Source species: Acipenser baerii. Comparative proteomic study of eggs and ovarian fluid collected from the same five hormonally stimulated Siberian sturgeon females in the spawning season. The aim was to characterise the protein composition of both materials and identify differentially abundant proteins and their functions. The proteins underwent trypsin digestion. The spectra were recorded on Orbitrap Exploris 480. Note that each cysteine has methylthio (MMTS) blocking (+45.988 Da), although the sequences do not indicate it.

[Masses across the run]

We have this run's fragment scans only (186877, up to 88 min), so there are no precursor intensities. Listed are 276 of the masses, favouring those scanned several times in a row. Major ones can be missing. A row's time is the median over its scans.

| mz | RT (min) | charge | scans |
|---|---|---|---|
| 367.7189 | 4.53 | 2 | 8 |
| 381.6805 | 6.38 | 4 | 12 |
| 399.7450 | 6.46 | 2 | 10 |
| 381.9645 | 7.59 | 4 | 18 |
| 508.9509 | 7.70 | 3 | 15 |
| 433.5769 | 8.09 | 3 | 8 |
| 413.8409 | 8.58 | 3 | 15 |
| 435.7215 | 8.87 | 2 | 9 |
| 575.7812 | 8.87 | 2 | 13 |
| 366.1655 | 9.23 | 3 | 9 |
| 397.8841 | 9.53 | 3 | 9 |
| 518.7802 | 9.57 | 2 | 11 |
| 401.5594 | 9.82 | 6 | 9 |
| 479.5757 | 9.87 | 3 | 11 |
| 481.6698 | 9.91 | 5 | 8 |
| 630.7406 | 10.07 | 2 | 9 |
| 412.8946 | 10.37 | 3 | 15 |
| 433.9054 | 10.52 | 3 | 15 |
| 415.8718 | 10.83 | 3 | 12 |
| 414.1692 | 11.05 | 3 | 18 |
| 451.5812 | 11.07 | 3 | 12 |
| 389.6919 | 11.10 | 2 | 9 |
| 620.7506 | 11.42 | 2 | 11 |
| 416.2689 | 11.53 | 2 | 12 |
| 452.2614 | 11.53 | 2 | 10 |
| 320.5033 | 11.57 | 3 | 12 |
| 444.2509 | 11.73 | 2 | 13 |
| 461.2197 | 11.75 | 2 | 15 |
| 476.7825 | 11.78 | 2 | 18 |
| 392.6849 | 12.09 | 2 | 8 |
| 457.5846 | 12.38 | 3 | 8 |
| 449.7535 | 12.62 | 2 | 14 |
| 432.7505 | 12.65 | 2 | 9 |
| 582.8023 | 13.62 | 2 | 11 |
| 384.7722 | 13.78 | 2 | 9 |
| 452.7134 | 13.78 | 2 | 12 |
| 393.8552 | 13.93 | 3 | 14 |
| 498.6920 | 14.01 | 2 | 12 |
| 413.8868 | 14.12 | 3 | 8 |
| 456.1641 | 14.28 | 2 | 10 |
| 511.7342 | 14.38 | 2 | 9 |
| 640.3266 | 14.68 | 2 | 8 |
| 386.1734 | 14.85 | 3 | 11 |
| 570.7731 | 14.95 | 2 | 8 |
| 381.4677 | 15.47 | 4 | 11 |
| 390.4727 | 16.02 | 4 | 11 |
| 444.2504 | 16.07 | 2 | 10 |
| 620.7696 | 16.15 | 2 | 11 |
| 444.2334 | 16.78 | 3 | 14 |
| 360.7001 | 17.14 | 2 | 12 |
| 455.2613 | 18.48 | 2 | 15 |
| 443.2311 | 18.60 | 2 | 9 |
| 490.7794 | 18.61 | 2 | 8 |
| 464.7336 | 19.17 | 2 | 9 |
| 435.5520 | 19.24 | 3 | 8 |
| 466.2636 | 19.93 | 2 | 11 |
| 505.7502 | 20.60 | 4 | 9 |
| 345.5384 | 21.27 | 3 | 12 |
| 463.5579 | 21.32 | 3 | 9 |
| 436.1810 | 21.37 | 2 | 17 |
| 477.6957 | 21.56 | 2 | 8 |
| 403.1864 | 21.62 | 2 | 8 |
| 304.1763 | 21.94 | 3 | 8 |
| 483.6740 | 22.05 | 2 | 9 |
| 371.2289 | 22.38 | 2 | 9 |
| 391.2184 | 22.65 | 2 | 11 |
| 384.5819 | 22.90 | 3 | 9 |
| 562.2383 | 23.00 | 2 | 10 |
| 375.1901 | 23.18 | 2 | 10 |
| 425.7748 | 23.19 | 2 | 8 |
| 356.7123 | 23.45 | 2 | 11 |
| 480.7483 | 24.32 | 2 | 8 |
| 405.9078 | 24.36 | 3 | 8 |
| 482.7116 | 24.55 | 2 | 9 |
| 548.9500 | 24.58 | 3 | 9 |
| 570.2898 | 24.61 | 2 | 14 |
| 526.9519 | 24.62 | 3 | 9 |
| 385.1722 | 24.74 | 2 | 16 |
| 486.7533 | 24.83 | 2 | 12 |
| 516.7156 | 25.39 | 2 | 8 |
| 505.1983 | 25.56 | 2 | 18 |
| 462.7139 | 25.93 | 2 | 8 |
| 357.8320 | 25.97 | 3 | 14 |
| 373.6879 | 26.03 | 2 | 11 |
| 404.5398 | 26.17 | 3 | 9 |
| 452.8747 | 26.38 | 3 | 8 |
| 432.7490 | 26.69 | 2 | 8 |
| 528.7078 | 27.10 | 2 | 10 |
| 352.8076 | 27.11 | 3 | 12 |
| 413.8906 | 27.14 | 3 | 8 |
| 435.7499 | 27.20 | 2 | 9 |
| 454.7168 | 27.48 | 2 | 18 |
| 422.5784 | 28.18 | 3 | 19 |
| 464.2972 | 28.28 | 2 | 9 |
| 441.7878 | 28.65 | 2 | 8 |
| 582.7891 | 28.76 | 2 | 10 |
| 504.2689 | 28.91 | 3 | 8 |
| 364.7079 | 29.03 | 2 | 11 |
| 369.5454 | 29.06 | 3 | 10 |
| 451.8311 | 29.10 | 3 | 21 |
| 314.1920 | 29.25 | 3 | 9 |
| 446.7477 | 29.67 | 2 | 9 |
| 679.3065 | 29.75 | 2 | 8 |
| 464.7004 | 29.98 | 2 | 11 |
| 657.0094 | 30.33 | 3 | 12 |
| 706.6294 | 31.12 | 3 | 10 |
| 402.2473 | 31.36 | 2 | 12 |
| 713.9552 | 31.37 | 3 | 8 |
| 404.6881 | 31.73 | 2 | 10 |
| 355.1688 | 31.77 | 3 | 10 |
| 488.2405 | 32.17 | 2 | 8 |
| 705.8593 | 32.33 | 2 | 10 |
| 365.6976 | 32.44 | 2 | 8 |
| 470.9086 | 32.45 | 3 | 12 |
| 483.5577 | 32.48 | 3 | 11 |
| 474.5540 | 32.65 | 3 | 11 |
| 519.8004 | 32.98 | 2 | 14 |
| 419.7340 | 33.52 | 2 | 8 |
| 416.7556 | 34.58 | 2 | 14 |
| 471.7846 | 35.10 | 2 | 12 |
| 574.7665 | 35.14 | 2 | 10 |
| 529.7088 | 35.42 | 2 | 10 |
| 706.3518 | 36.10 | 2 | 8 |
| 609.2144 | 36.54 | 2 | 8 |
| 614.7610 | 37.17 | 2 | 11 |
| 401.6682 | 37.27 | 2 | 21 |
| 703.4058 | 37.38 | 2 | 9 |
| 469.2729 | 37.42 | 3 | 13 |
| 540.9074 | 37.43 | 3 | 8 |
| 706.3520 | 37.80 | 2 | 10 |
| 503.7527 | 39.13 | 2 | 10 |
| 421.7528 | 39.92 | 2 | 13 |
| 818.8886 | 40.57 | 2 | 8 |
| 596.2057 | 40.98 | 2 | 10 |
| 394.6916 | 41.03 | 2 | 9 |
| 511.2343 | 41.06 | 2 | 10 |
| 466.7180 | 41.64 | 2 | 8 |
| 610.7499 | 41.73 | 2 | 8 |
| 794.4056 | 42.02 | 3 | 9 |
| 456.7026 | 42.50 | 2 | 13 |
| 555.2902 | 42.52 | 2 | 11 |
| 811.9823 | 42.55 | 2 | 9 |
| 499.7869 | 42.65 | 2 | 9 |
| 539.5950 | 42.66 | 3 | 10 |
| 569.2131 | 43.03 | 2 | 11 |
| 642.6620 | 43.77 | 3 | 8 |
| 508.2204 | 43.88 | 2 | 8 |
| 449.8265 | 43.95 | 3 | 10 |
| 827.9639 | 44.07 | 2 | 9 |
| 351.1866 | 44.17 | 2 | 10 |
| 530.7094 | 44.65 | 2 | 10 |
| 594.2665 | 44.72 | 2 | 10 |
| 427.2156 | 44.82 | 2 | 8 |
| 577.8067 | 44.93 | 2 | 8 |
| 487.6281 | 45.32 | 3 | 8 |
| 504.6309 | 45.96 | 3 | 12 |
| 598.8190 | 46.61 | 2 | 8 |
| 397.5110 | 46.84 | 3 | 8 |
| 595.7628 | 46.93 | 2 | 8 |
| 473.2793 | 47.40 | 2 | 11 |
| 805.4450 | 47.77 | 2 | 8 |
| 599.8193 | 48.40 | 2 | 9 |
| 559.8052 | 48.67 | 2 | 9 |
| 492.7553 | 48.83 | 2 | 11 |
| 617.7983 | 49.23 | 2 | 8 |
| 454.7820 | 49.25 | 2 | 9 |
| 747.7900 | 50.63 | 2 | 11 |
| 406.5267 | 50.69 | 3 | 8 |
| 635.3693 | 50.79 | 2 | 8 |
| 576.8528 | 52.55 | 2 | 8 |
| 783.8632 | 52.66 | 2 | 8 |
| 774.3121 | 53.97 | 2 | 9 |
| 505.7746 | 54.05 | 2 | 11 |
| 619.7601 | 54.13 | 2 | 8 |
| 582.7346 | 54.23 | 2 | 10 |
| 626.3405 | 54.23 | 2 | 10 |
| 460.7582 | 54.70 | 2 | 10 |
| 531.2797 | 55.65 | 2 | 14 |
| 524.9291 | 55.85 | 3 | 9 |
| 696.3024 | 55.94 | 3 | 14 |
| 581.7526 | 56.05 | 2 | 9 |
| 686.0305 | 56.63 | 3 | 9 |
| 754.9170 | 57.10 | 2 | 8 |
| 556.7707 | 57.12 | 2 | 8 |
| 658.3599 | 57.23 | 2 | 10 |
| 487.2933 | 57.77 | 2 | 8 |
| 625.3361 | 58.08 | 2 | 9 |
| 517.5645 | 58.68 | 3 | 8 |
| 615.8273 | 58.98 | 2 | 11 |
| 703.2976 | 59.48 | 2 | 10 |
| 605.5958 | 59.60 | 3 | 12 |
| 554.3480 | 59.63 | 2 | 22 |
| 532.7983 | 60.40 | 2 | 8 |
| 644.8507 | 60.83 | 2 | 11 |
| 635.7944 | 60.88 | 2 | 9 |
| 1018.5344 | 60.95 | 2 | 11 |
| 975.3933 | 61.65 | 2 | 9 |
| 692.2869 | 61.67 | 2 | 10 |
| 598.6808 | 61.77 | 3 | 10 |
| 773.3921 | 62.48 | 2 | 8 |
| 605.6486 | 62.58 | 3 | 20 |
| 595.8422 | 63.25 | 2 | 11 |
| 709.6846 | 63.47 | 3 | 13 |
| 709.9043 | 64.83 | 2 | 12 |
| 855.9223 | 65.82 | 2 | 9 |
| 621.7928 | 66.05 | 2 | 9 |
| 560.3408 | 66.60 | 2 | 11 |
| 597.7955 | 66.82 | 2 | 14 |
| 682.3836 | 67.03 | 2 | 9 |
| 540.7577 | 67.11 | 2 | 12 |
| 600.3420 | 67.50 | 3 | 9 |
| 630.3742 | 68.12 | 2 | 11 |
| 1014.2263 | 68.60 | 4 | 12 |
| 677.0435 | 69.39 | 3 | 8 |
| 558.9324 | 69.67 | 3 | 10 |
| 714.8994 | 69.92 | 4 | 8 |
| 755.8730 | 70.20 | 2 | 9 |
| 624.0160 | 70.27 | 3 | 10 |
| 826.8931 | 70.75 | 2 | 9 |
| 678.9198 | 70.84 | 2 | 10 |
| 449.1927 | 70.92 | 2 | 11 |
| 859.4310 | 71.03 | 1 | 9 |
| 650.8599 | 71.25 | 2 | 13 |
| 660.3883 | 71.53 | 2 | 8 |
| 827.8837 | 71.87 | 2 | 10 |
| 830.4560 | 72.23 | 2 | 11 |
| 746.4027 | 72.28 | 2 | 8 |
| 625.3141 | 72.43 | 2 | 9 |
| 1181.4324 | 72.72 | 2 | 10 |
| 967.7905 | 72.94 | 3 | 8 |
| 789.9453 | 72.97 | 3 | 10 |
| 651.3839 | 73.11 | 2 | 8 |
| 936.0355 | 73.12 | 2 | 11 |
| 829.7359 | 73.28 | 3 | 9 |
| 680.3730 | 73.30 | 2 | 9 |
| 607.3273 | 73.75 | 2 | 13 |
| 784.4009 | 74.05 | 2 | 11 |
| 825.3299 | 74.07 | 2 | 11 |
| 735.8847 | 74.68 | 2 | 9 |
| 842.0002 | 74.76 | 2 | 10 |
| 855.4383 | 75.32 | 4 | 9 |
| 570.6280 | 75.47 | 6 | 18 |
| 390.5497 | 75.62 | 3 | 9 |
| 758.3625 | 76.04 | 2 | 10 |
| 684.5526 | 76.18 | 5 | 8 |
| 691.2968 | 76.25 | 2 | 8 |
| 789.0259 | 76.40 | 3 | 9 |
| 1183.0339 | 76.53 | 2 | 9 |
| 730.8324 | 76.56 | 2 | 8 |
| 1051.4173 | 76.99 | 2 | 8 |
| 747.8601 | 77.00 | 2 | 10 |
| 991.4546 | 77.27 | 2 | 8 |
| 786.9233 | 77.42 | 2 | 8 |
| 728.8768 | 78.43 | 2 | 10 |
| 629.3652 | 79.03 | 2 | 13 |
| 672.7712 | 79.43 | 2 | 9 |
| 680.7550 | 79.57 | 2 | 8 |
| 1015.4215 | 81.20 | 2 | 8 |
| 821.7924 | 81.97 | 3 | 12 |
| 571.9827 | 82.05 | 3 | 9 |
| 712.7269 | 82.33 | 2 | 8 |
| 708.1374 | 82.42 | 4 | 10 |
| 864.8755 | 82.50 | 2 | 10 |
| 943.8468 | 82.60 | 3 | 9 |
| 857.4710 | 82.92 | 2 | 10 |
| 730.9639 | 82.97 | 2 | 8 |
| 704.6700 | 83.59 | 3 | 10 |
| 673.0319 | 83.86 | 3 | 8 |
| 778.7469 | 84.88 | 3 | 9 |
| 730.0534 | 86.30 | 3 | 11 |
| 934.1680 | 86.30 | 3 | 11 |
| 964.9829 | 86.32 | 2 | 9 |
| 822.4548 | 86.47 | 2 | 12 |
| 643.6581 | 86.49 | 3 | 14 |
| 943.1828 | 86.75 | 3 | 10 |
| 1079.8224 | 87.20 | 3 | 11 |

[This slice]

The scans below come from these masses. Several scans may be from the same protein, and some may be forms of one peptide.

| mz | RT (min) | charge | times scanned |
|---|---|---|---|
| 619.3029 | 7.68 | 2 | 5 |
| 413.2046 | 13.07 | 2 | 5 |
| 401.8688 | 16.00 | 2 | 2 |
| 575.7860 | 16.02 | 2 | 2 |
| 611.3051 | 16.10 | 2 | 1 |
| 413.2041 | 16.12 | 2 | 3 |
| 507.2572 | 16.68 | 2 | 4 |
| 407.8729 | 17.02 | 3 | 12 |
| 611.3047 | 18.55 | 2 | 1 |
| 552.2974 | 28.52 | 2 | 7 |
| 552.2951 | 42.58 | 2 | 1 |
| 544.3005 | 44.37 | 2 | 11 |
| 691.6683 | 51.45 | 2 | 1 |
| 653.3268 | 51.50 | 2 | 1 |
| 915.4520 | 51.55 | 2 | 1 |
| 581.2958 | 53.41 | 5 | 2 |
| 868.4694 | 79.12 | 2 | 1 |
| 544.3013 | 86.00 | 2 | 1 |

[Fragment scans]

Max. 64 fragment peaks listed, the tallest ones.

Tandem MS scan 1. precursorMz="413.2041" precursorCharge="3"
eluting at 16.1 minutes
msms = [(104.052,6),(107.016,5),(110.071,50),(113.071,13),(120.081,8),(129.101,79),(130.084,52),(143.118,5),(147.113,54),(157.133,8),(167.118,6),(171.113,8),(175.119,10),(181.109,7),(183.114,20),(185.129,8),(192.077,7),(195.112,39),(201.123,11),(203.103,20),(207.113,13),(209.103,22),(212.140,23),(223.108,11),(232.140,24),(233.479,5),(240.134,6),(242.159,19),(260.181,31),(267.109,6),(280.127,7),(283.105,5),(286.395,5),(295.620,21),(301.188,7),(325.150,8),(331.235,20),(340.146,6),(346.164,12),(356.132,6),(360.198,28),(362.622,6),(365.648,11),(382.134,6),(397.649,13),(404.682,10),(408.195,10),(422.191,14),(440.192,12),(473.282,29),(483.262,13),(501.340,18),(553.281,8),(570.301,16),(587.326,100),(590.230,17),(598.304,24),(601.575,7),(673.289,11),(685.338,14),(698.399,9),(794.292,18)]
Plausible peptides:
1. AHHEDM(ox)GLALK (0.99)
Source protein: Vitellogenin (EOD39_12989, A0A662YPP2, Acipenser ruthenus)
Fragment matches:
M immonium	104.052
H immonium	110.071
y1-H2O+	129.101
y1-NH3+	130.084
y1+	147.113
a2+	181.109
b2+	209.103
b5++	295.620
y3+	331.235
b3+	346.164
internal HED	382.134
b7++	397.649
y5+	501.340
b5+	590.230
b7+	794.292

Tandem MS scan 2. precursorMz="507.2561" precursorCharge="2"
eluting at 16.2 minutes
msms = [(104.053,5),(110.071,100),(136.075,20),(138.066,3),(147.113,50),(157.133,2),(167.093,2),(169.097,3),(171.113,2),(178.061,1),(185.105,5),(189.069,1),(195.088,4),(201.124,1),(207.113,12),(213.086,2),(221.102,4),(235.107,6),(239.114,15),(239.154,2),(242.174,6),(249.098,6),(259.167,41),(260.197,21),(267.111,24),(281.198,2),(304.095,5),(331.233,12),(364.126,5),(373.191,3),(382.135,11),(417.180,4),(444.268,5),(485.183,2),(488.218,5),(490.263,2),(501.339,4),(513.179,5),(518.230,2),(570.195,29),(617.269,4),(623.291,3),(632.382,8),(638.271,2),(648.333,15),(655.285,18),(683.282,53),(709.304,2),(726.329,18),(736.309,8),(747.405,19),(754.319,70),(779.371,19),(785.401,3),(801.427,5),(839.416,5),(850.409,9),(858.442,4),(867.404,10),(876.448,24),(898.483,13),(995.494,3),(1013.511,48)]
Against scan 1, the neutral mass is about 224.09 Da lighter. Shared peaks include scan 1's y1+, y3+ and y5+. Moved by the same mass: that scan's b7+ to 570.195 (b5+ here).
Plausible peptides:
1. HEDMGLALK (0.99)
Source protein: Vitellogenin (EOD39_12989, A0A662YPP2, Acipenser ruthenus)
Fragment matches:
M immonium	104.053
H immonium	110.071
y1+	147.113
internal GL	171.113
internal MG	189.069
a2+	239.114
b2-H2O+	249.098
y2+	260.197
b2+	267.111
internal DMG	304.095
y3+	331.233
b3-H2O+	364.126
internal MGLA	373.191
b3+	382.135
internal DMGL	417.180
a4+	485.183
y5+	501.339
b4+	513.179
b5+	570.195
y6+	632.382
a6+	655.285
b6+	683.282
b7-H2O+	736.309
y7+	747.405
b7+	754.319
y8-H2O+	858.442
b8+	867.404
y8+	876.448
parent+	1013.511

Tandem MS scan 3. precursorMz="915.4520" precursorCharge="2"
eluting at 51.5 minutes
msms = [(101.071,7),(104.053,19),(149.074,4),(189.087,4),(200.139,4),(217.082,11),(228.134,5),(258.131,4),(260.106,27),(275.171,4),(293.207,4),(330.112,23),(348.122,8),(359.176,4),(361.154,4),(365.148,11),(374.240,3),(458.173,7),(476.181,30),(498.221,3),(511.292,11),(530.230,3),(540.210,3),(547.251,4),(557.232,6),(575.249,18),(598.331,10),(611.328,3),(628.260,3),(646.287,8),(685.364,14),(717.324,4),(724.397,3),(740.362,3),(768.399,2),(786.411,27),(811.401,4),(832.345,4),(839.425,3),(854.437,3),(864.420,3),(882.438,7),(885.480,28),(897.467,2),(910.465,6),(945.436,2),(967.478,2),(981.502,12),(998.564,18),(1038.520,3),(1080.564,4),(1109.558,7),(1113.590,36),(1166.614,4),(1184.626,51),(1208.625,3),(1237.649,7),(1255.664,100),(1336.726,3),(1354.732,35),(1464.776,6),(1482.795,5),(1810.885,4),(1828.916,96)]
Plausible peptides:
1. DTMQVAADIVTSSHVQK (0.99)
Source protein: Vitellogenin (EOD39_12989, A0A662YPP2, Acipenser ruthenus)
Fragment matches:
Q immonium	101.071
M immonium	104.053
a2+	189.087
internal QV-CO	200.139
b2+	217.082
internal QV	228.134
internal MQ	260.106
y2+	275.171
b3-H2O+	330.112
b3+	348.122
internal MQV	359.176
internal TMQ	361.154
y3+	374.240
b4-H2O+	458.173
b4+	476.181
a5+	547.251
b5+	575.249
y5+	598.331
b6+	646.287
y6+	685.364
b7+	717.324
y7-H2O+	768.399
y7+	786.411
b8+	832.345
y8+	885.480
b9+	945.436
y9+	998.564
y10+	1113.590
y11-H2O+	1166.614
y11+	1184.626
y12-H2O+	1237.649
y12+	1255.664
y13-H2O+	1336.726
y13+	1354.732
y14-H2O+	1464.776
y14+	1482.795

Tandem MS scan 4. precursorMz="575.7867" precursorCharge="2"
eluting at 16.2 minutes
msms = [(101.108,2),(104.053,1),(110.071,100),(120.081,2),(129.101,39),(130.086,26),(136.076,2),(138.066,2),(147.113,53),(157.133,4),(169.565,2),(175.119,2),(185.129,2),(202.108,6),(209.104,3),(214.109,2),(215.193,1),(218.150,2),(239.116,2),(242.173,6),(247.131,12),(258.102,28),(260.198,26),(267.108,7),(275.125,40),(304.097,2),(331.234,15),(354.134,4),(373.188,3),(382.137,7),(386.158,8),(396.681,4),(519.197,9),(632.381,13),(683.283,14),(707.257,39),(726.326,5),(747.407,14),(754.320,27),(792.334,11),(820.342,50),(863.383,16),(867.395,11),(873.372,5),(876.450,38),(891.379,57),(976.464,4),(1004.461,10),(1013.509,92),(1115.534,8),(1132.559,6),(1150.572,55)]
Against scan 2, this peptide measures about 137.06 Da heavier. The peaks in common include that scan's y1+, y2+, y3+, y6+, y7+ and y8+. Shifted by that mass: that scan's b3+ to 519.197 (b4+ here), b5+ to 707.257 (b6+ here), b6+ to 820.342 (b7+ here), b7+ to 891.379 (b8+ here), b8+ to 1004.461 (b9+ here).
Plausible peptides:
1. HHEDMGLALK (0.99)
Source protein: Vitellogenin (EOD39_12989, A0A662YPP2, Acipenser ruthenus)
Fragment matches:
K immonium	101.108
M immonium	104.053
H immonium	110.071
y1-H2O+	129.101
y1-NH3+	130.086
y1+	147.113
internal LA-CO	157.133
internal LA	185.129
internal HE-CO	239.116
a2+	247.131
y2+	260.198
internal HE	267.108
b2+	275.125
internal DMG	304.097
y3+	331.234
b6++	354.134
internal MGLA	373.188
internal HED	382.137
b3-H2O+	386.158
b4+	519.197
y6+	632.381
b6+	707.257
y7+	747.407
b7+	820.342
a8+	863.383
b8-H2O+	873.372
y8+	876.450
b8+	891.379
a9+	976.464
b9+	1004.461
y9+	1013.509
parent+	1150.572

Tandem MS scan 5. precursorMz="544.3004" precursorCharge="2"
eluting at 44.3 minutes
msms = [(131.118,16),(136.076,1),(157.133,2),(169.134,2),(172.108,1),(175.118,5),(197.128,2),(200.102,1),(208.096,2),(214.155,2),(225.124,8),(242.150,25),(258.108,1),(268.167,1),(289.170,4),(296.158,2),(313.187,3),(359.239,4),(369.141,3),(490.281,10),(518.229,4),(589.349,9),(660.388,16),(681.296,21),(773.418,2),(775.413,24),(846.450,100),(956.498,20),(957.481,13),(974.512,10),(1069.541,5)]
Plausible peptides:
1. IQADAVMALR (0.99)
Source protein: Vitellogenin (EOD39_12989, A0A662YPP2, Acipenser ruthenus)
Fragment matches:
internal QA-CO	172.108
y1+	175.118
internal QA	200.102
a2+	214.155
b2-NH3+	225.124
b2+	242.150
internal ADA	258.108
b3-NH3+	296.158
b3+	313.187
y3+	359.239
y4+	490.281
y5+	589.349
y6+	660.388
y7+	775.413
y8+	846.450
y9-H2O+	956.498
y9-NH3+	957.481
y9+	974.512

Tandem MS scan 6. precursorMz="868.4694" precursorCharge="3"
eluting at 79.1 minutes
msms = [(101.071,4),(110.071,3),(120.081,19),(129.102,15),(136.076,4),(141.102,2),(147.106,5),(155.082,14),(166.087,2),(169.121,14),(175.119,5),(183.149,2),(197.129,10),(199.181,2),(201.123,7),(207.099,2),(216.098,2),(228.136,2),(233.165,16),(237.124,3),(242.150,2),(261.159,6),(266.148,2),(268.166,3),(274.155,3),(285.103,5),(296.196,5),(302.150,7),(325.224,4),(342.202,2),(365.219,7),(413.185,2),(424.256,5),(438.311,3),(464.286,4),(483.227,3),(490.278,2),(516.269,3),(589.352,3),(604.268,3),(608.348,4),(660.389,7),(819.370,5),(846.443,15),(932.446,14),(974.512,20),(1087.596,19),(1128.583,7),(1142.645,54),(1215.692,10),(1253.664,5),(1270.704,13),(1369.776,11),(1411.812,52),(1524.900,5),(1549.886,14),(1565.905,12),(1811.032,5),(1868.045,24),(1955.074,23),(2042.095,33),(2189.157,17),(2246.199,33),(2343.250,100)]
Relative to scan 5, this peptide measures about 1515.80 Da heavier. Recurring here: that scan's y1+, y4+, y5+, y6+, y8+ and y9+.
Plausible peptides:
1. FLPGFSSGASQLPVKIQADAVMALR (0.99)
Source protein: Vitellogenin (EOD39_12989, A0A662YPP2, Acipenser ruthenus)
Fragment matches:
Q immonium	101.071
F immonium	120.081
internal PG	155.082
y1+	175.119
internal PV	197.129
internal SQ	216.098
a2+	233.165
internal QL	242.150
b2+	261.159
internal LPG	268.166
internal PGF	302.150
internal PVK	325.224
internal LPVK	438.311
y4+	490.278
y5+	589.352
y11++	608.348
y6+	660.389
y8+	846.443
y9+	974.512
y10+	1087.596
y11+	1215.692
y13+	1411.812
y14+	1524.900
y17+	1811.032
y18+	1868.045
y19+	1955.074
y20+	2042.095
y21+	2189.157
y22+	2246.199
y23+	2343.250

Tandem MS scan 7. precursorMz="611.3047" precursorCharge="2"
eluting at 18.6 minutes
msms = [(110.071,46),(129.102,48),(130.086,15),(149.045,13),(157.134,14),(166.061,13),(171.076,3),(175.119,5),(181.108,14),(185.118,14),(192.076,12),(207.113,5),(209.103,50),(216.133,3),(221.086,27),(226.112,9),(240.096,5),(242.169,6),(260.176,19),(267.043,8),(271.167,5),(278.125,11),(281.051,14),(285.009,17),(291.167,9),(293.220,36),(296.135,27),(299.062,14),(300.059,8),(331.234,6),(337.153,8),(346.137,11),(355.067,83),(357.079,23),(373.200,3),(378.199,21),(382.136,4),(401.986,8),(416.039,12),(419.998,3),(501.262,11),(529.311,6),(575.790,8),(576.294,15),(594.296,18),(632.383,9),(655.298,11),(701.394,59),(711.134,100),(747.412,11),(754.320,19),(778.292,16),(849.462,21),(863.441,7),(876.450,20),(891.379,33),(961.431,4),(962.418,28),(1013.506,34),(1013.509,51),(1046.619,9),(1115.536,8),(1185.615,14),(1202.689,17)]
Against scan 1, the neutral mass is about 16.00 Da lighter. Recurring here: that scan's b2+ and y3+. Shifted by that mass: that scan's b7+ to 778.292.
Plausible peptides:
1. AHHEDMGLALK (0.99)
Source protein: Vitellogenin (EOD39_12989, A0A662YPP2, Acipenser ruthenus)
Fragment matches:
H immonium	110.071
y1-H2O+	129.102
y1-NH3+	130.086
a2+	181.108
b2+	209.103
y3+	331.234
internal HED	382.136
y10++	575.790
y6+	632.383
y7+	747.412
b7+	778.292
y8+	876.450
b8+	891.379
b9+	962.418
y9+	1013.509

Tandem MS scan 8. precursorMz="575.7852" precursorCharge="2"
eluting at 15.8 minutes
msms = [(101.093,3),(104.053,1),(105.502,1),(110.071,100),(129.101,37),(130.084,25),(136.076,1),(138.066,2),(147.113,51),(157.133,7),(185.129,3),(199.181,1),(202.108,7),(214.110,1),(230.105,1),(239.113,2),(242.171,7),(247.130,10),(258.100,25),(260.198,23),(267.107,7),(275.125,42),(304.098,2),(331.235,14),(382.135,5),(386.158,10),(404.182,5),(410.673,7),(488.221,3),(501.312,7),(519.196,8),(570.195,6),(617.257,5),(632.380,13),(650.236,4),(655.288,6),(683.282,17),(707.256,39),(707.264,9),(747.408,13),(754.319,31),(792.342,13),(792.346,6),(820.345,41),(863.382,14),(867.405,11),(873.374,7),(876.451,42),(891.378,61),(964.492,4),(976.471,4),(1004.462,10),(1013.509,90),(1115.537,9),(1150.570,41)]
Same precursor as scan 4 and at about the same time. Shared peaks include scan 4's b9+, y1+, y2+, y3+, y6+, y7+, y8+ and y9+.
Plausible peptides:
1. HHEDMGLALK (0.99)
Source protein: Vitellogenin (EOD39_12989, A0A662YPP2, Acipenser ruthenus)
Fragment matches:
M immonium	104.053
H immonium	110.071
y1-H2O+	129.101
y1-NH3+	130.084
y1+	147.113
internal LA-CO	157.133
internal LA	185.129
internal HE-CO	239.113
a2+	247.130
y2+	260.198
internal HE	267.107
b2+	275.125
internal DMG	304.098
y3+	331.235
internal HED	382.135
b3-H2O+	386.158
b7++	410.673
b4+	519.196
y6+	632.380
b5+	650.236
b6+	707.256
y7+	747.408
a7+	792.346
b7+	820.345
a8+	863.382
b8-H2O+	873.374
y8+	876.451
b8+	891.378
a9+	976.471
b9+	1004.462
y9+	1013.509
parent+	1150.570

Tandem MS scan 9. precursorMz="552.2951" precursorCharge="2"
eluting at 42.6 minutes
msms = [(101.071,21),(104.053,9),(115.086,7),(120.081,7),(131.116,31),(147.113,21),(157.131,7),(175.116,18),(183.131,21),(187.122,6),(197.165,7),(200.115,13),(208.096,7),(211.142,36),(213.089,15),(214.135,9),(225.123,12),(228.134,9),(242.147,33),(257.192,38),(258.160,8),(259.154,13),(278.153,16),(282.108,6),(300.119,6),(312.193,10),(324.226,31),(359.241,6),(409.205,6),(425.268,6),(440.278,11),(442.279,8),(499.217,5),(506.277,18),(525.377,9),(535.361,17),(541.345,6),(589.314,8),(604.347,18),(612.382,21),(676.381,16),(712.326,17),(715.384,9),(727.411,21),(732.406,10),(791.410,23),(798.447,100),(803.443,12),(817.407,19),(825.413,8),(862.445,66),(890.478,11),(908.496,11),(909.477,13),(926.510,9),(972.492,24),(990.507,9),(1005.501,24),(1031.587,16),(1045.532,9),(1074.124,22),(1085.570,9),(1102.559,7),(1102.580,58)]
Against scan 5, the neutral mass is about 15.99 Da heavier. Shared peaks include scan 5's b2+, y1+ and y3+. Moved by the same mass: that scan's y4+ to 506.277, y6+ to 676.381, y7+ to 791.410, y8+ to 862.445, y9+ to 990.507.
Plausible peptides:
1. IQADAVM(ox)ALR (0.99)
Source protein: Vitellogenin (EOD39_12989, A0A662YPP2, Acipenser ruthenus)
Fragment matches:
Q immonium	101.071
M immonium	104.053
y1+	175.116
b2-NH3+	225.123
b2+	242.147
y3+	359.241
y4-CH4SO+	442.279
y4+	506.277
y5-CH4SO+	541.345
y6-CH4SO+	612.382
y6+	676.381
y7-CH4SO+	727.411
y7+	791.410
y8-CH4SO+	798.447
y8+	862.445
y9-CH4SO+	926.510
y9-H2O+	972.492
y9+	990.507
Probable co-eluting peptide: KTPLLPDSAQVNIMK (3+), giving y1+ 147.113, y2+ 278.153, y5+ 604.347, y6+ 732.406, y7+ 803.443, y8+ 890.478, y9+ 1005.501, y10+ 1102.559

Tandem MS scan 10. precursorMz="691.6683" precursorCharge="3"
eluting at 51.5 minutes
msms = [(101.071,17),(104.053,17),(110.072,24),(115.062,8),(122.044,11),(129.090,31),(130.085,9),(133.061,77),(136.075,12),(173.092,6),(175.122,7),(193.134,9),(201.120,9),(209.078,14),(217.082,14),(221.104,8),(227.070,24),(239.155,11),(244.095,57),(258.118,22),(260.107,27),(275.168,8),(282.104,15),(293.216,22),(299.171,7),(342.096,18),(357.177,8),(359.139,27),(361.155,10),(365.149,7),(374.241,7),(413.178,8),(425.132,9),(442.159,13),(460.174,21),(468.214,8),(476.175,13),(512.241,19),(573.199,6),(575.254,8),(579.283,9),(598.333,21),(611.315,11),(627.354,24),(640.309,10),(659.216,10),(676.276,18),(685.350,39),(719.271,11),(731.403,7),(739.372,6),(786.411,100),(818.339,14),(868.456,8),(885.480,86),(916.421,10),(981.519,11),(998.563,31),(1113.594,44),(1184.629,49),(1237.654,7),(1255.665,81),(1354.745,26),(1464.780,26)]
Relative to scan 3, this peptide measures about 243.09 Da heavier. Shared peaks include that scan's y5+, y7+, y8+, y9+, y10+, y11+, y12+ and y13+. Shifted by that mass: scan 3's b2+ to 460.174 (b4+ here), b4+ to 719.271 (b6+ here), b5+ to 818.339 (b7+ here).
Plausible peptides:
1. DQDTMQVAADIVTSSHVQK (0.99)
Source protein: Vitellogenin (EOD39_12989, A0A662YPP2, Acipenser ruthenus)
Fragment matches:
Q immonium	101.071
M immonium	104.053
H immonium	110.072
y1-NH3+	130.085
internal DT	217.082
b2-NH3+	227.070
b2+	244.095
internal MQ	260.107
y2+	275.168
internal QVA	299.171
b3-NH3+	342.096
internal VAAD	357.177
internal TMQ	361.155
y3+	374.241
internal TSSH	413.178
b4-H2O+	442.159
b4+	460.174
b5-H2O+	573.199
y5+	598.333
b6+	719.271
y7+	786.411
b7+	818.339
y8-NH3+	868.456
y8+	885.480
y9+	998.563
y10+	1113.594
y11+	1184.629
y12-H2O+	1237.654
y12+	1255.665
y13+	1354.745
y14-H2O+	1464.780

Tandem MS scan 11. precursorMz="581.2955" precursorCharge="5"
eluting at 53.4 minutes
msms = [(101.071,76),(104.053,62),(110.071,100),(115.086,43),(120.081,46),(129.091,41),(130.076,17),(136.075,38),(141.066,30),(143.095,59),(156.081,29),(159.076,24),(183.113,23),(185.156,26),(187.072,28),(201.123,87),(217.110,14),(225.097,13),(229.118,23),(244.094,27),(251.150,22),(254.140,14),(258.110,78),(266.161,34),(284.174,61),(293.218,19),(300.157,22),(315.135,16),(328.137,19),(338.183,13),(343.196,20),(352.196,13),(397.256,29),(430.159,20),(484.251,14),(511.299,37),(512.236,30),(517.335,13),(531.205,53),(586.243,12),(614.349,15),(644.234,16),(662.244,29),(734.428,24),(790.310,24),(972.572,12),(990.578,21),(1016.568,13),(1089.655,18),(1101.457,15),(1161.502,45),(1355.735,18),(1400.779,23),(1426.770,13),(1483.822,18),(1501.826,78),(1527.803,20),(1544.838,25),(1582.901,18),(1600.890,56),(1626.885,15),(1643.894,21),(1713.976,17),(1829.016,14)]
Plausible peptides: none found

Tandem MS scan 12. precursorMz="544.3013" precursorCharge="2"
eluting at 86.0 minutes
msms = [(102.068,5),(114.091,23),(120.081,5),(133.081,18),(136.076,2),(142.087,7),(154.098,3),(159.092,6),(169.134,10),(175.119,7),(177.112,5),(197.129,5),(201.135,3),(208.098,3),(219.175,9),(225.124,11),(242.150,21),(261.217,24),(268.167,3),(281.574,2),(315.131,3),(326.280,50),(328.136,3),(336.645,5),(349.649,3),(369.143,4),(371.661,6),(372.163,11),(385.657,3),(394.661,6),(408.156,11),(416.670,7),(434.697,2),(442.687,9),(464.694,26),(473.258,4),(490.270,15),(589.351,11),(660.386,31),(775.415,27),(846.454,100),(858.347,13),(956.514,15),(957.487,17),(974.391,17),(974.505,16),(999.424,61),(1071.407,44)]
The same precursor as scan 5, but 42 min later. The peaks in common include scan 5's b2+, y1+, y5+, y6+, y7+, y8+ and y9+.
Plausible peptides:
1. IQADAVMALR (0.99)
Source protein: Vitellogenin (EOD39_12989, A0A662YPP2, Acipenser ruthenus)
Fragment matches:
y1+	175.119
b2-NH3+	225.124
b2+	242.150
internal QAD	315.131
y4-NH3+	473.258
y5+	589.351
y6+	660.386
y7+	775.415
y8+	846.454
y9-NH3+	957.487
y9+	974.505

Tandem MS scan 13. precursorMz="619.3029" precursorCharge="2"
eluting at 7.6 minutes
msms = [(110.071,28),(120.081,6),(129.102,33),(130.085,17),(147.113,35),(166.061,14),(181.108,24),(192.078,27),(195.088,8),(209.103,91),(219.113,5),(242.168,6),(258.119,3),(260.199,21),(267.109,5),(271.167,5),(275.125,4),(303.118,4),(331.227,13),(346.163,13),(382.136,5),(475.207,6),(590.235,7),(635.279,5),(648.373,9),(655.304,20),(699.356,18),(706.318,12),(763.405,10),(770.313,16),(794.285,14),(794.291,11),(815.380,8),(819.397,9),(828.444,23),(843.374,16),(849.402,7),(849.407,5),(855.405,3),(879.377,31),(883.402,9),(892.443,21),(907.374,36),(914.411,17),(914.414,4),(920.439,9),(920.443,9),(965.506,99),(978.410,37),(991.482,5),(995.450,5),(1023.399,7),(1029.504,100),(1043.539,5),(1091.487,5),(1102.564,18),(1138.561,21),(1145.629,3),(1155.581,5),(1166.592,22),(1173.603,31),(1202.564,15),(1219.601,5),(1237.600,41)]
The same neutral mass as scan 1, at another charge, but 9 min earlier. The peaks in common include that scan's b2+, b3+, b5+, b7+ and y1+.
Plausible peptides:
1. AHHEDM(ox)GLALK (0.99)
Source protein: Vitellogenin (EOD39_12989, A0A662YPP2, Acipenser ruthenus)
Fragment matches:
H immonium	110.071
y1-H2O+	129.102
y1-NH3+	130.085
y1+	147.113
a2+	181.108
b2+	209.103
y2+	260.199
internal HE	267.109
internal HH	275.125
b3+	346.163
internal HED	382.136
b4+	475.207
b5+	590.235
y6+	648.373
y7+	763.405
b7+	794.291
y8-CH4SO+	828.444
b8-CH4SO+	843.374
a8+	879.377
y8+	892.443
b8+	907.374
b9-CH4SO+	914.411
y9-CH4SO+	965.506
b9+	978.410
y9+	1029.504
b10+	1091.487
y10-CH4SO+	1102.564
parent+	1237.600

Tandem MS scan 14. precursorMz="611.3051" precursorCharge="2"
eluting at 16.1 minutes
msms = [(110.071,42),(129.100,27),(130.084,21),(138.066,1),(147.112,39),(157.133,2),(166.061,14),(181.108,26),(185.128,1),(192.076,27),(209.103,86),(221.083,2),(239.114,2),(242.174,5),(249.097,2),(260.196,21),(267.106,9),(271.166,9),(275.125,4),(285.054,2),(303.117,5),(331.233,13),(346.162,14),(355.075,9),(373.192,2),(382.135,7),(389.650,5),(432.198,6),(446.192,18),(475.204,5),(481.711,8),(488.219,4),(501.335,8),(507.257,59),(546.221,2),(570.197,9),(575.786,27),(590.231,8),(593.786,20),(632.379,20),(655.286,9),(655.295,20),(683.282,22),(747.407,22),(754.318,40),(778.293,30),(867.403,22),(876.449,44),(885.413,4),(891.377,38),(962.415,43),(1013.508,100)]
The same precursor as scan 7, but 2 min earlier. Recurring here: that scan's b8+, b9+, y3+, y6+, y7+, y8+, y9+ and y10++.
Plausible peptides:
1. AHHEDMGLALK (0.99)
Source protein: Vitellogenin (EOD39_12989, A0A662YPP2, Acipenser ruthenus)
Fragment matches:
H immonium	110.071
y1-H2O+	129.100
y1-NH3+	130.084
y1+	147.112
internal LA-CO	157.133
a2+	181.108
internal LA	185.128
b2+	209.103
y2+	260.196
internal HH	275.125
y3+	331.233
b3+	346.162
internal MGLA	373.192
internal HED	382.135
b7++	389.650
b8++	446.192
b4+	475.204
b9++	481.711
y5+	501.335
y9++	507.257
y10++	575.786
b5+	590.231
y6+	632.379
y7+	747.407
b7+	778.293
y8+	876.449
b8+	891.377
b9+	962.415
y9+	1013.508

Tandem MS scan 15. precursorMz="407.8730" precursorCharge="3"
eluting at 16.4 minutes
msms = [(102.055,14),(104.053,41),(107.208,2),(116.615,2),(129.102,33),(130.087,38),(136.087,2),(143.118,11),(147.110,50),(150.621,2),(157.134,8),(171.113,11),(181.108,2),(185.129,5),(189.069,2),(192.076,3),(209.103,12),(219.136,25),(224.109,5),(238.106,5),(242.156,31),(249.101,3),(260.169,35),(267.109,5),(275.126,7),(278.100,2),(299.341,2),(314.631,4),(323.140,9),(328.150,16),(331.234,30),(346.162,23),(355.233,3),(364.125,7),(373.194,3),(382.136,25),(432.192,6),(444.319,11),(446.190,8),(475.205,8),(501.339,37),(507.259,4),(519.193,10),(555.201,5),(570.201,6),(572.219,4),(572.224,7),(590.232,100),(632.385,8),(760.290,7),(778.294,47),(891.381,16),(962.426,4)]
The same neutral mass as scan 14, at another charge and at about the same time. The peaks in common include that scan's b8+, b8++, b9+, y1+, y3+, y5+, y6+ and y9++.
Plausible peptides:
1. AHHEDMGLALK (0.99)
Source protein: Vitellogenin (EOD39_12989, A0A662YPP2, Acipenser ruthenus)
Fragment matches:
E immonium	102.055
M immonium	104.053
y1-H2O+	129.102
y1-NH3+	130.087
internal GL-CO	143.118
y1+	147.110
internal LA-CO	157.134
internal GL	171.113
a2+	181.108
internal LA	185.129
internal MG	189.069
b2+	209.103
b4++	238.106
internal HE-H2O	249.101
internal HE	267.109
internal HH	275.126
b3-H2O+	328.150
y3+	331.234
b3+	346.162
internal GLAL	355.233
internal HED-H2O	364.125
internal MGLA	373.194
internal HED	382.136
y4+	444.319
b8++	446.190
b4+	475.205
y5+	501.339
y9++	507.259
internal HHED	519.193
b5-H2O+	572.219
b5+	590.232
y6+	632.385
b7-H2O+	760.290
b7+	778.294
b8+	891.381
b9+	962.426

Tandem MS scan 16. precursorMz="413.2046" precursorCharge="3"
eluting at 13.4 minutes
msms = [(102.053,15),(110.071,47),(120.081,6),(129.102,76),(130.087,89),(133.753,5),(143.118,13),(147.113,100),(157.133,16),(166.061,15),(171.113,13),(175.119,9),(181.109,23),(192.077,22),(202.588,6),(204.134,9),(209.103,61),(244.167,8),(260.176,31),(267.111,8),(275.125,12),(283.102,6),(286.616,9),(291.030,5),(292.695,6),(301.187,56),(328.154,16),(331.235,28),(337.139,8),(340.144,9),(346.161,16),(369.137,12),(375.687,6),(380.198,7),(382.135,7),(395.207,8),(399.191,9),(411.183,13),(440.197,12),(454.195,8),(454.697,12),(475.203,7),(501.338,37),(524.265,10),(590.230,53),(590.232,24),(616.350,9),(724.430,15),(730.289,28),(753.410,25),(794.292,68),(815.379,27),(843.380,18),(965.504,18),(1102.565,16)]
Same neutral mass as scan 13, in a different charge state, but 6 min later. Shared peaks include scan 13's b2+, b3+, b4+, b5+, b7+ and y1+.
Plausible peptides:
1. AHHEDM(ox)GLALK (0.99)
Source protein: Vitellogenin (EOD39_12989, A0A662YPP2, Acipenser ruthenus)
Fragment matches:
H immonium	110.071
y1-H2O+	129.102
y1-NH3+	130.087
internal GL-CO	143.118
y1+	147.113
internal GL	171.113
a2+	181.109
b2+	209.103
internal HE	267.111
internal HH	275.125
b5-H2O++	286.616
b3-H2O+	328.154
y3+	331.235
b3+	346.161
b6++	369.137
internal HED	382.135
b8++	454.195
b4+	475.203
y5+	501.338
b5+	590.232
b7-CH4SO+	730.289
b7+	794.292
b8-CH4SO+	843.380
y9-CH4SO+	965.504
y10-CH4SO+	1102.565

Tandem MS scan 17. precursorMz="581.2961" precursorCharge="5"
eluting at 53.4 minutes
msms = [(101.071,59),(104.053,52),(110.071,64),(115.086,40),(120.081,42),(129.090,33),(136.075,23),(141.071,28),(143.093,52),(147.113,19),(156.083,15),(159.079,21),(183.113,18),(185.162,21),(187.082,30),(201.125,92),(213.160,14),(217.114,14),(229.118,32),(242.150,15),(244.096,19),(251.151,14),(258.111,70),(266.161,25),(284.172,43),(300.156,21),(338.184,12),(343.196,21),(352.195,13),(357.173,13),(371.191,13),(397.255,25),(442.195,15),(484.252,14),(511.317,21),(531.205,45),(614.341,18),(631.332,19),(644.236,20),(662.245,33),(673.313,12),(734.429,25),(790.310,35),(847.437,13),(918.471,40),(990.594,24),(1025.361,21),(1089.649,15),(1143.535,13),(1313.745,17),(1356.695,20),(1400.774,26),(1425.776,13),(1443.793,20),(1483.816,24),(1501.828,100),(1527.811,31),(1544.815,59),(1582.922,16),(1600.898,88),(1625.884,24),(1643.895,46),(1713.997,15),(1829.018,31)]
Plausible peptides: not identified

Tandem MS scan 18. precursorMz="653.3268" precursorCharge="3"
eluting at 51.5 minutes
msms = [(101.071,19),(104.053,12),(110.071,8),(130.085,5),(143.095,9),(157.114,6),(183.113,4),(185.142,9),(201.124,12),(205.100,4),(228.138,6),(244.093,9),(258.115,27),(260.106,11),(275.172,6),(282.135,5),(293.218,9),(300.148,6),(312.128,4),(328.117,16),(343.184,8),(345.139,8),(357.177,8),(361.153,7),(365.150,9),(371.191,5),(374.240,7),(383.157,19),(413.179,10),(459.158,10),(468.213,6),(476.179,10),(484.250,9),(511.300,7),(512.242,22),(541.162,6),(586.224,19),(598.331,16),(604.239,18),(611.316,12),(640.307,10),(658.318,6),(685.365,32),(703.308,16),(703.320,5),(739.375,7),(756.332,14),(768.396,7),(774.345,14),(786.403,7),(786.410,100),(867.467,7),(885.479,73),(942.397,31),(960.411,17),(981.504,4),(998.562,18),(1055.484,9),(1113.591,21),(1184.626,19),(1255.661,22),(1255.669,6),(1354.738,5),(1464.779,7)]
Relative to scan 10, this peptide measures about 115.02 Da lighter. Shared peaks include that scan's y5+, y7+, y8+, y9+, y10+, y11+, y12+ and y13+. Shifted by that mass: that scan's b4+ to 345.139 (b3+ here), b6+ to 604.239 (b5+ here), b7+ to 703.308 (b6+ here).
Plausible peptides:
1. QDTMQVAADIVTSSHVQK (0.99)
Source protein: Vitellogenin (EOD39_12989, A0A662YPP2, Acipenser ruthenus)
Fragment matches:
a1+	101.071
M immonium	104.053
H immonium	110.071
y1-NH3+	130.085
internal VT-H2O	183.113
internal VT	201.124
b2+	244.093
internal MQ	260.106
y2+	275.172
internal SSH	312.128
b3-NH3+	328.117
y6++	343.184
b3+	345.139
internal VAAD	357.177
internal TMQ	361.153
internal AADI	371.191
y3+	374.240
internal TSSH	413.179
b4-NH3+	459.158
b4+	476.179
y4+	511.300
b5-H2O+	586.224
y5+	598.331
b5+	604.239
y6+	685.365
b6+	703.308
b7-H2O+	756.332
y7-H2O+	768.396
b7+	774.345
y7+	786.410
y8-H2O+	867.467
y8+	885.479
b9-H2O+	942.397
b9+	960.411
y9+	998.562
b10-H2O+	1055.484
y10+	1113.591
y11+	1184.626
y12+	1255.661
y13+	1354.738
y14-H2O+	1464.779

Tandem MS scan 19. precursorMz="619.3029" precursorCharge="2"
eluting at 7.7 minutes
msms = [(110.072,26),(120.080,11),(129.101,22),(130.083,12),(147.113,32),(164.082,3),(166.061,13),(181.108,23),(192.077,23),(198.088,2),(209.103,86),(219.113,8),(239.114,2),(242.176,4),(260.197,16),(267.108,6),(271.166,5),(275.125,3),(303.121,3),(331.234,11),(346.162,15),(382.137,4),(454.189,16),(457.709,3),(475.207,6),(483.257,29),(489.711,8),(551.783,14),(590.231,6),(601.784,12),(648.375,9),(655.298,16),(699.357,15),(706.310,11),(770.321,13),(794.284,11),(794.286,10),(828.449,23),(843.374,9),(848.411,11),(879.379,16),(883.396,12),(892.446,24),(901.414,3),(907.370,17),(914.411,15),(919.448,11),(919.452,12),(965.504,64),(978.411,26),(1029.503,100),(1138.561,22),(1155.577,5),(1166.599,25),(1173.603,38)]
Same precursor as scan 13 and at about the same time. Shared peaks include that scan's b7+, b8+, b9+, y1+, y2+, y6+, y8+ and y9+.
Plausible peptides:
1. AHHEDM(ox)GLALK (0.99)
Source protein: Vitellogenin (EOD39_12989, A0A662YPP2, Acipenser ruthenus)
Fragment matches:
H immonium	110.072
y1-H2O+	129.101
y1+	147.113
a2+	181.108
b2+	209.103
internal HE-CO	239.114
y2+	260.197
internal HE	267.108
internal HH	275.125
y3+	331.234
b3+	346.162
internal HED	382.137
b8++	454.189
b4+	475.207
b9++	489.711
b5+	590.231
y6+	648.375
b7+	794.286
y8-CH4SO+	828.449
b8-CH4SO+	843.374
a8+	879.379
y8+	892.446
b8+	907.370
b9-CH4SO+	914.411
y9-CH4SO+	965.504
b9+	978.411
y9+	1029.503

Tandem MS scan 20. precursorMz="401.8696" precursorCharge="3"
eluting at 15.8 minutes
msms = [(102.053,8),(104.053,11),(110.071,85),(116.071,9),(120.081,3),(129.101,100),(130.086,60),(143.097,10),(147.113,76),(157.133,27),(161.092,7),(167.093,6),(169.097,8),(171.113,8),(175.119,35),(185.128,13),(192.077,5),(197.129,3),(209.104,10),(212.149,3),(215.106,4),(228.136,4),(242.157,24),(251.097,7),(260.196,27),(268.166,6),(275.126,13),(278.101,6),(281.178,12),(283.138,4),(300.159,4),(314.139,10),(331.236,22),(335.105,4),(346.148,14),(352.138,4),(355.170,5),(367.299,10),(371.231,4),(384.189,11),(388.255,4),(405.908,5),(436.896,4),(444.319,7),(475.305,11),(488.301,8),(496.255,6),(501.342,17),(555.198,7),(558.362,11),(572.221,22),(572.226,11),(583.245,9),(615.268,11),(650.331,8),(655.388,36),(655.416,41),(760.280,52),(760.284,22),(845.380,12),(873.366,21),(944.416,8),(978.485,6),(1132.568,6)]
Relative to scan 7, the neutral mass is about 18.01 Da lighter. Recurring here: that scan's b2+ and y3+. Shifted by that mass: scan 7's b7+ to 760.284, b8+ to 873.366, b9+ to 944.416.
Plausible peptides:
1. AHHED(-h2o)MGLALK (0.55)
2. AHHE(-h2o)DMGLALK (0.35)
Source protein: Vitellogenin (EOD39_12989, A0A662YPP2, Acipenser ruthenus)
Fragment matches for the leading candidate:
M immonium	104.053
H immonium	110.071
y1-H2O+	129.101
y1-NH3+	130.086
y1+	147.113
b2+	209.104
y2+	260.196
y3+	331.236
b6++	352.138
y4+	444.319
y5+	501.342
b5+	572.221
b7+	760.284
a8+	845.380
b8+	873.366
b9+	944.416
y9-NH3+	978.485
y10+	1132.568

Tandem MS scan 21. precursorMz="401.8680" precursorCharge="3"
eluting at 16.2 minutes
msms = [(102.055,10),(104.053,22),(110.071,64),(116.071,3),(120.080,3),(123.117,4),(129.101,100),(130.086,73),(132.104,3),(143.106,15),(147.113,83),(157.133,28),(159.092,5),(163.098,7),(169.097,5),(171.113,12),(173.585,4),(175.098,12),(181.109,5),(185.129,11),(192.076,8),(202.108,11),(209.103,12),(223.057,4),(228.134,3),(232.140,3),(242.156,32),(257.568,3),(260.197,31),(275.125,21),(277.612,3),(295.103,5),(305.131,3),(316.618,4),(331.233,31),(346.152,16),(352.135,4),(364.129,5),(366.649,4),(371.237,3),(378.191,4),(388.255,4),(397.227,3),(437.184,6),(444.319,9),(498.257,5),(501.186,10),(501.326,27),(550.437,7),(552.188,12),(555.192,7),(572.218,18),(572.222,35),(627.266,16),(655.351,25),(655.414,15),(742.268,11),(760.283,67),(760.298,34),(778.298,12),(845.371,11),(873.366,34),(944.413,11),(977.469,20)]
Compared with scan 7, the neutral mass is about 18.01 Da lighter. Shared peaks include scan 7's b2+ and y3+. Moved by the same mass: scan 7's b7+ to 760.283, b8+ to 873.366, b9+ to 944.413.
Plausible peptides:
1. AHHED(-h2o)MGLALK (0.55)
2. AHHE(-h2o)DMGLALK (0.35)
Source protein: Vitellogenin (EOD39_12989, A0A662YPP2, Acipenser ruthenus)
Fragment matches for the leading candidate:
E immonium	102.055
M immonium	104.053
H immonium	110.071
y1-H2O+	129.101
y1-NH3+	130.086
y1+	147.113
internal LA-CO	157.133
internal GL	171.113
b3++	173.585
a2+	181.109
internal LA	185.129
b2+	209.103
y2+	260.197
internal HH	275.125
b5-H2O++	277.612
y3+	331.233
b6++	352.135
y10+++	378.191
b8++	437.184
y4+	444.319
y9++	498.257
internal HHED(-h2o)	501.186
b5+	572.222
b7-H2O+	742.268
b7+	760.283
a8+	845.371
b8+	873.366
b9+	944.413

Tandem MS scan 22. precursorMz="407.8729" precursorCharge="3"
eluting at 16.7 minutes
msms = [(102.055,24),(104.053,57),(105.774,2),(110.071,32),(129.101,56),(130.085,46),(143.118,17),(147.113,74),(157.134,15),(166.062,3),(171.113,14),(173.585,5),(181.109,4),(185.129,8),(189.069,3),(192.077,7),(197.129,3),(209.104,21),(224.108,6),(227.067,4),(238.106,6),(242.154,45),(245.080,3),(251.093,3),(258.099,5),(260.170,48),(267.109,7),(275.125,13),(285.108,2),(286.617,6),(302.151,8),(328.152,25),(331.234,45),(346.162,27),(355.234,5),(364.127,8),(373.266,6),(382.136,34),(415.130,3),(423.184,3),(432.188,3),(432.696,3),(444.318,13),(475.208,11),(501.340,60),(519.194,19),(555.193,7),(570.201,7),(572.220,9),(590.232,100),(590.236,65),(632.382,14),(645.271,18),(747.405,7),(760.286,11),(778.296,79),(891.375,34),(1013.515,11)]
The same precursor as scan 15 and at about the same time. Recurring here: that scan's b5+, b7+, b8+, y1+, y3+, y4+, y5+ and y6+.
Plausible peptides:
1. AHHEDMGLALK (0.99)
Source protein: Vitellogenin (EOD39_12989, A0A662YPP2, Acipenser ruthenus)
Fragment matches:
E immonium	102.055
M immonium	104.053
H immonium	110.071
y1-H2O+	129.101
y1-NH3+	130.085
internal GL-CO	143.118
y1+	147.113
internal LA-CO	157.134
internal GL	171.113
b3++	173.585
a2+	181.109
internal LA	185.129
internal MG	189.069
b2+	209.104
b4++	238.106
internal HE	267.109
internal HH	275.125
b5-H2O++	286.617
internal MGL	302.151
b3-H2O+	328.152
y3+	331.234
b3+	346.162
internal GLAL	355.234
internal HED-H2O	364.127
internal HED	382.136
y4+	444.318
b4+	475.208
y5+	501.340
internal HHED	519.194
b5-H2O+	572.220
b5+	590.232
y6+	632.382
y7+	747.405
b7-H2O+	760.286
b7+	778.296
b8+	891.375
y9+	1013.515

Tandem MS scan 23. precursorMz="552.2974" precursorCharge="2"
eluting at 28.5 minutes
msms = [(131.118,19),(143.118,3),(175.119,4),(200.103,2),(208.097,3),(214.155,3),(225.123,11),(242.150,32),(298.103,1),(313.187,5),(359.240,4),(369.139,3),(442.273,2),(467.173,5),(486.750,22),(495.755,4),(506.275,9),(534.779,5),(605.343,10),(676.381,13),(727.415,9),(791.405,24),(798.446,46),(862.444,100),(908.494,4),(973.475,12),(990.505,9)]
Same precursor as scan 9, but 14 min earlier. The peaks in common include scan 9's b2+, y1+, y3+, y4+, y6+, y7+, y8+ and y9+.
Plausible peptides:
1. IQADAVM(ox)ALR (0.99)
Source protein: Vitellogenin (EOD39_12989, A0A662YPP2, Acipenser ruthenus)
Fragment matches:
y1+	175.119
internal QA	200.103
a2+	214.155
b2-NH3+	225.123
b2+	242.150
b3+	313.187
y3+	359.240
y9-H2O++	486.750
y9++	495.755
y4+	506.275
y5+	605.343
y6+	676.381
y7+	791.405
y8-CH4SO+	798.446
y8+	862.444
y9-NH3+	973.475
y9+	990.505

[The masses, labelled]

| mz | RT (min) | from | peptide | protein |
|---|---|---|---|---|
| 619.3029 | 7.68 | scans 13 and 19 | AHHEDM(ox)GLALK | Vitellogenin (A0A662YPP2) |
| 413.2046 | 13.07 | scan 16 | AHHEDM(ox)GLALK | Vitellogenin (A0A662YPP2) |
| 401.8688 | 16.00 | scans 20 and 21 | AHHED(-h2o)MGLALK (site uncertain) | Vitellogenin (A0A662YPP2) |
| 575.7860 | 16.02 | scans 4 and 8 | HHEDMGLALK | Vitellogenin (A0A662YPP2) |
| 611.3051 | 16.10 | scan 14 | AHHEDMGLALK | Vitellogenin (A0A662YPP2) |
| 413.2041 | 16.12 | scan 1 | AHHEDM(ox)GLALK | Vitellogenin (A0A662YPP2) |
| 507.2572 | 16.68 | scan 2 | HEDMGLALK | Vitellogenin (A0A662YPP2) |
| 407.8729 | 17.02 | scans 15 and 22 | AHHEDMGLALK | Vitellogenin (A0A662YPP2) |
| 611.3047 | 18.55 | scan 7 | AHHEDMGLALK | Vitellogenin (A0A662YPP2) |
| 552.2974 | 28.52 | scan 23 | IQADAVM(ox)ALR | Vitellogenin (A0A662YPP2) |
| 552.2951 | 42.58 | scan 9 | IQADAVM(ox)ALR | Vitellogenin (A0A662YPP2) |
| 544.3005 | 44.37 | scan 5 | IQADAVMALR | Vitellogenin (A0A662YPP2) |
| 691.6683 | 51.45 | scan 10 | DQDTMQVAADIVTSSHVQK | Vitellogenin (A0A662YPP2) |
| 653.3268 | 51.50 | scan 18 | QDTMQVAADIVTSSHVQK | Vitellogenin (A0A662YPP2) |
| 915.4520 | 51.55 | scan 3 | DTMQVAADIVTSSHVQK | Vitellogenin (A0A662YPP2) |
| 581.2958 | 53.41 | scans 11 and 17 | unknown | - |
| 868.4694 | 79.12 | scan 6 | FLPGFSSGASQLPVKIQADAVMALR | Vitellogenin (A0A662YPP2) |
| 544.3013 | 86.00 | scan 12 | IQADAVMALR | Vitellogenin (A0A662YPP2) |

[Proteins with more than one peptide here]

- Scans 1, 2, 3, 4, 5, 6, 7, 8, 9, 10, 12, 13, 14, 15, 16, 18, 19, 20, 21, 22 and 23: 8 peptides of Vitellogenin (EOD39_12989, A0A662YPP2, Acipenser ruthenus). These scans cover residues 405-423, 468-478 and 495-519 of its 1635 residues.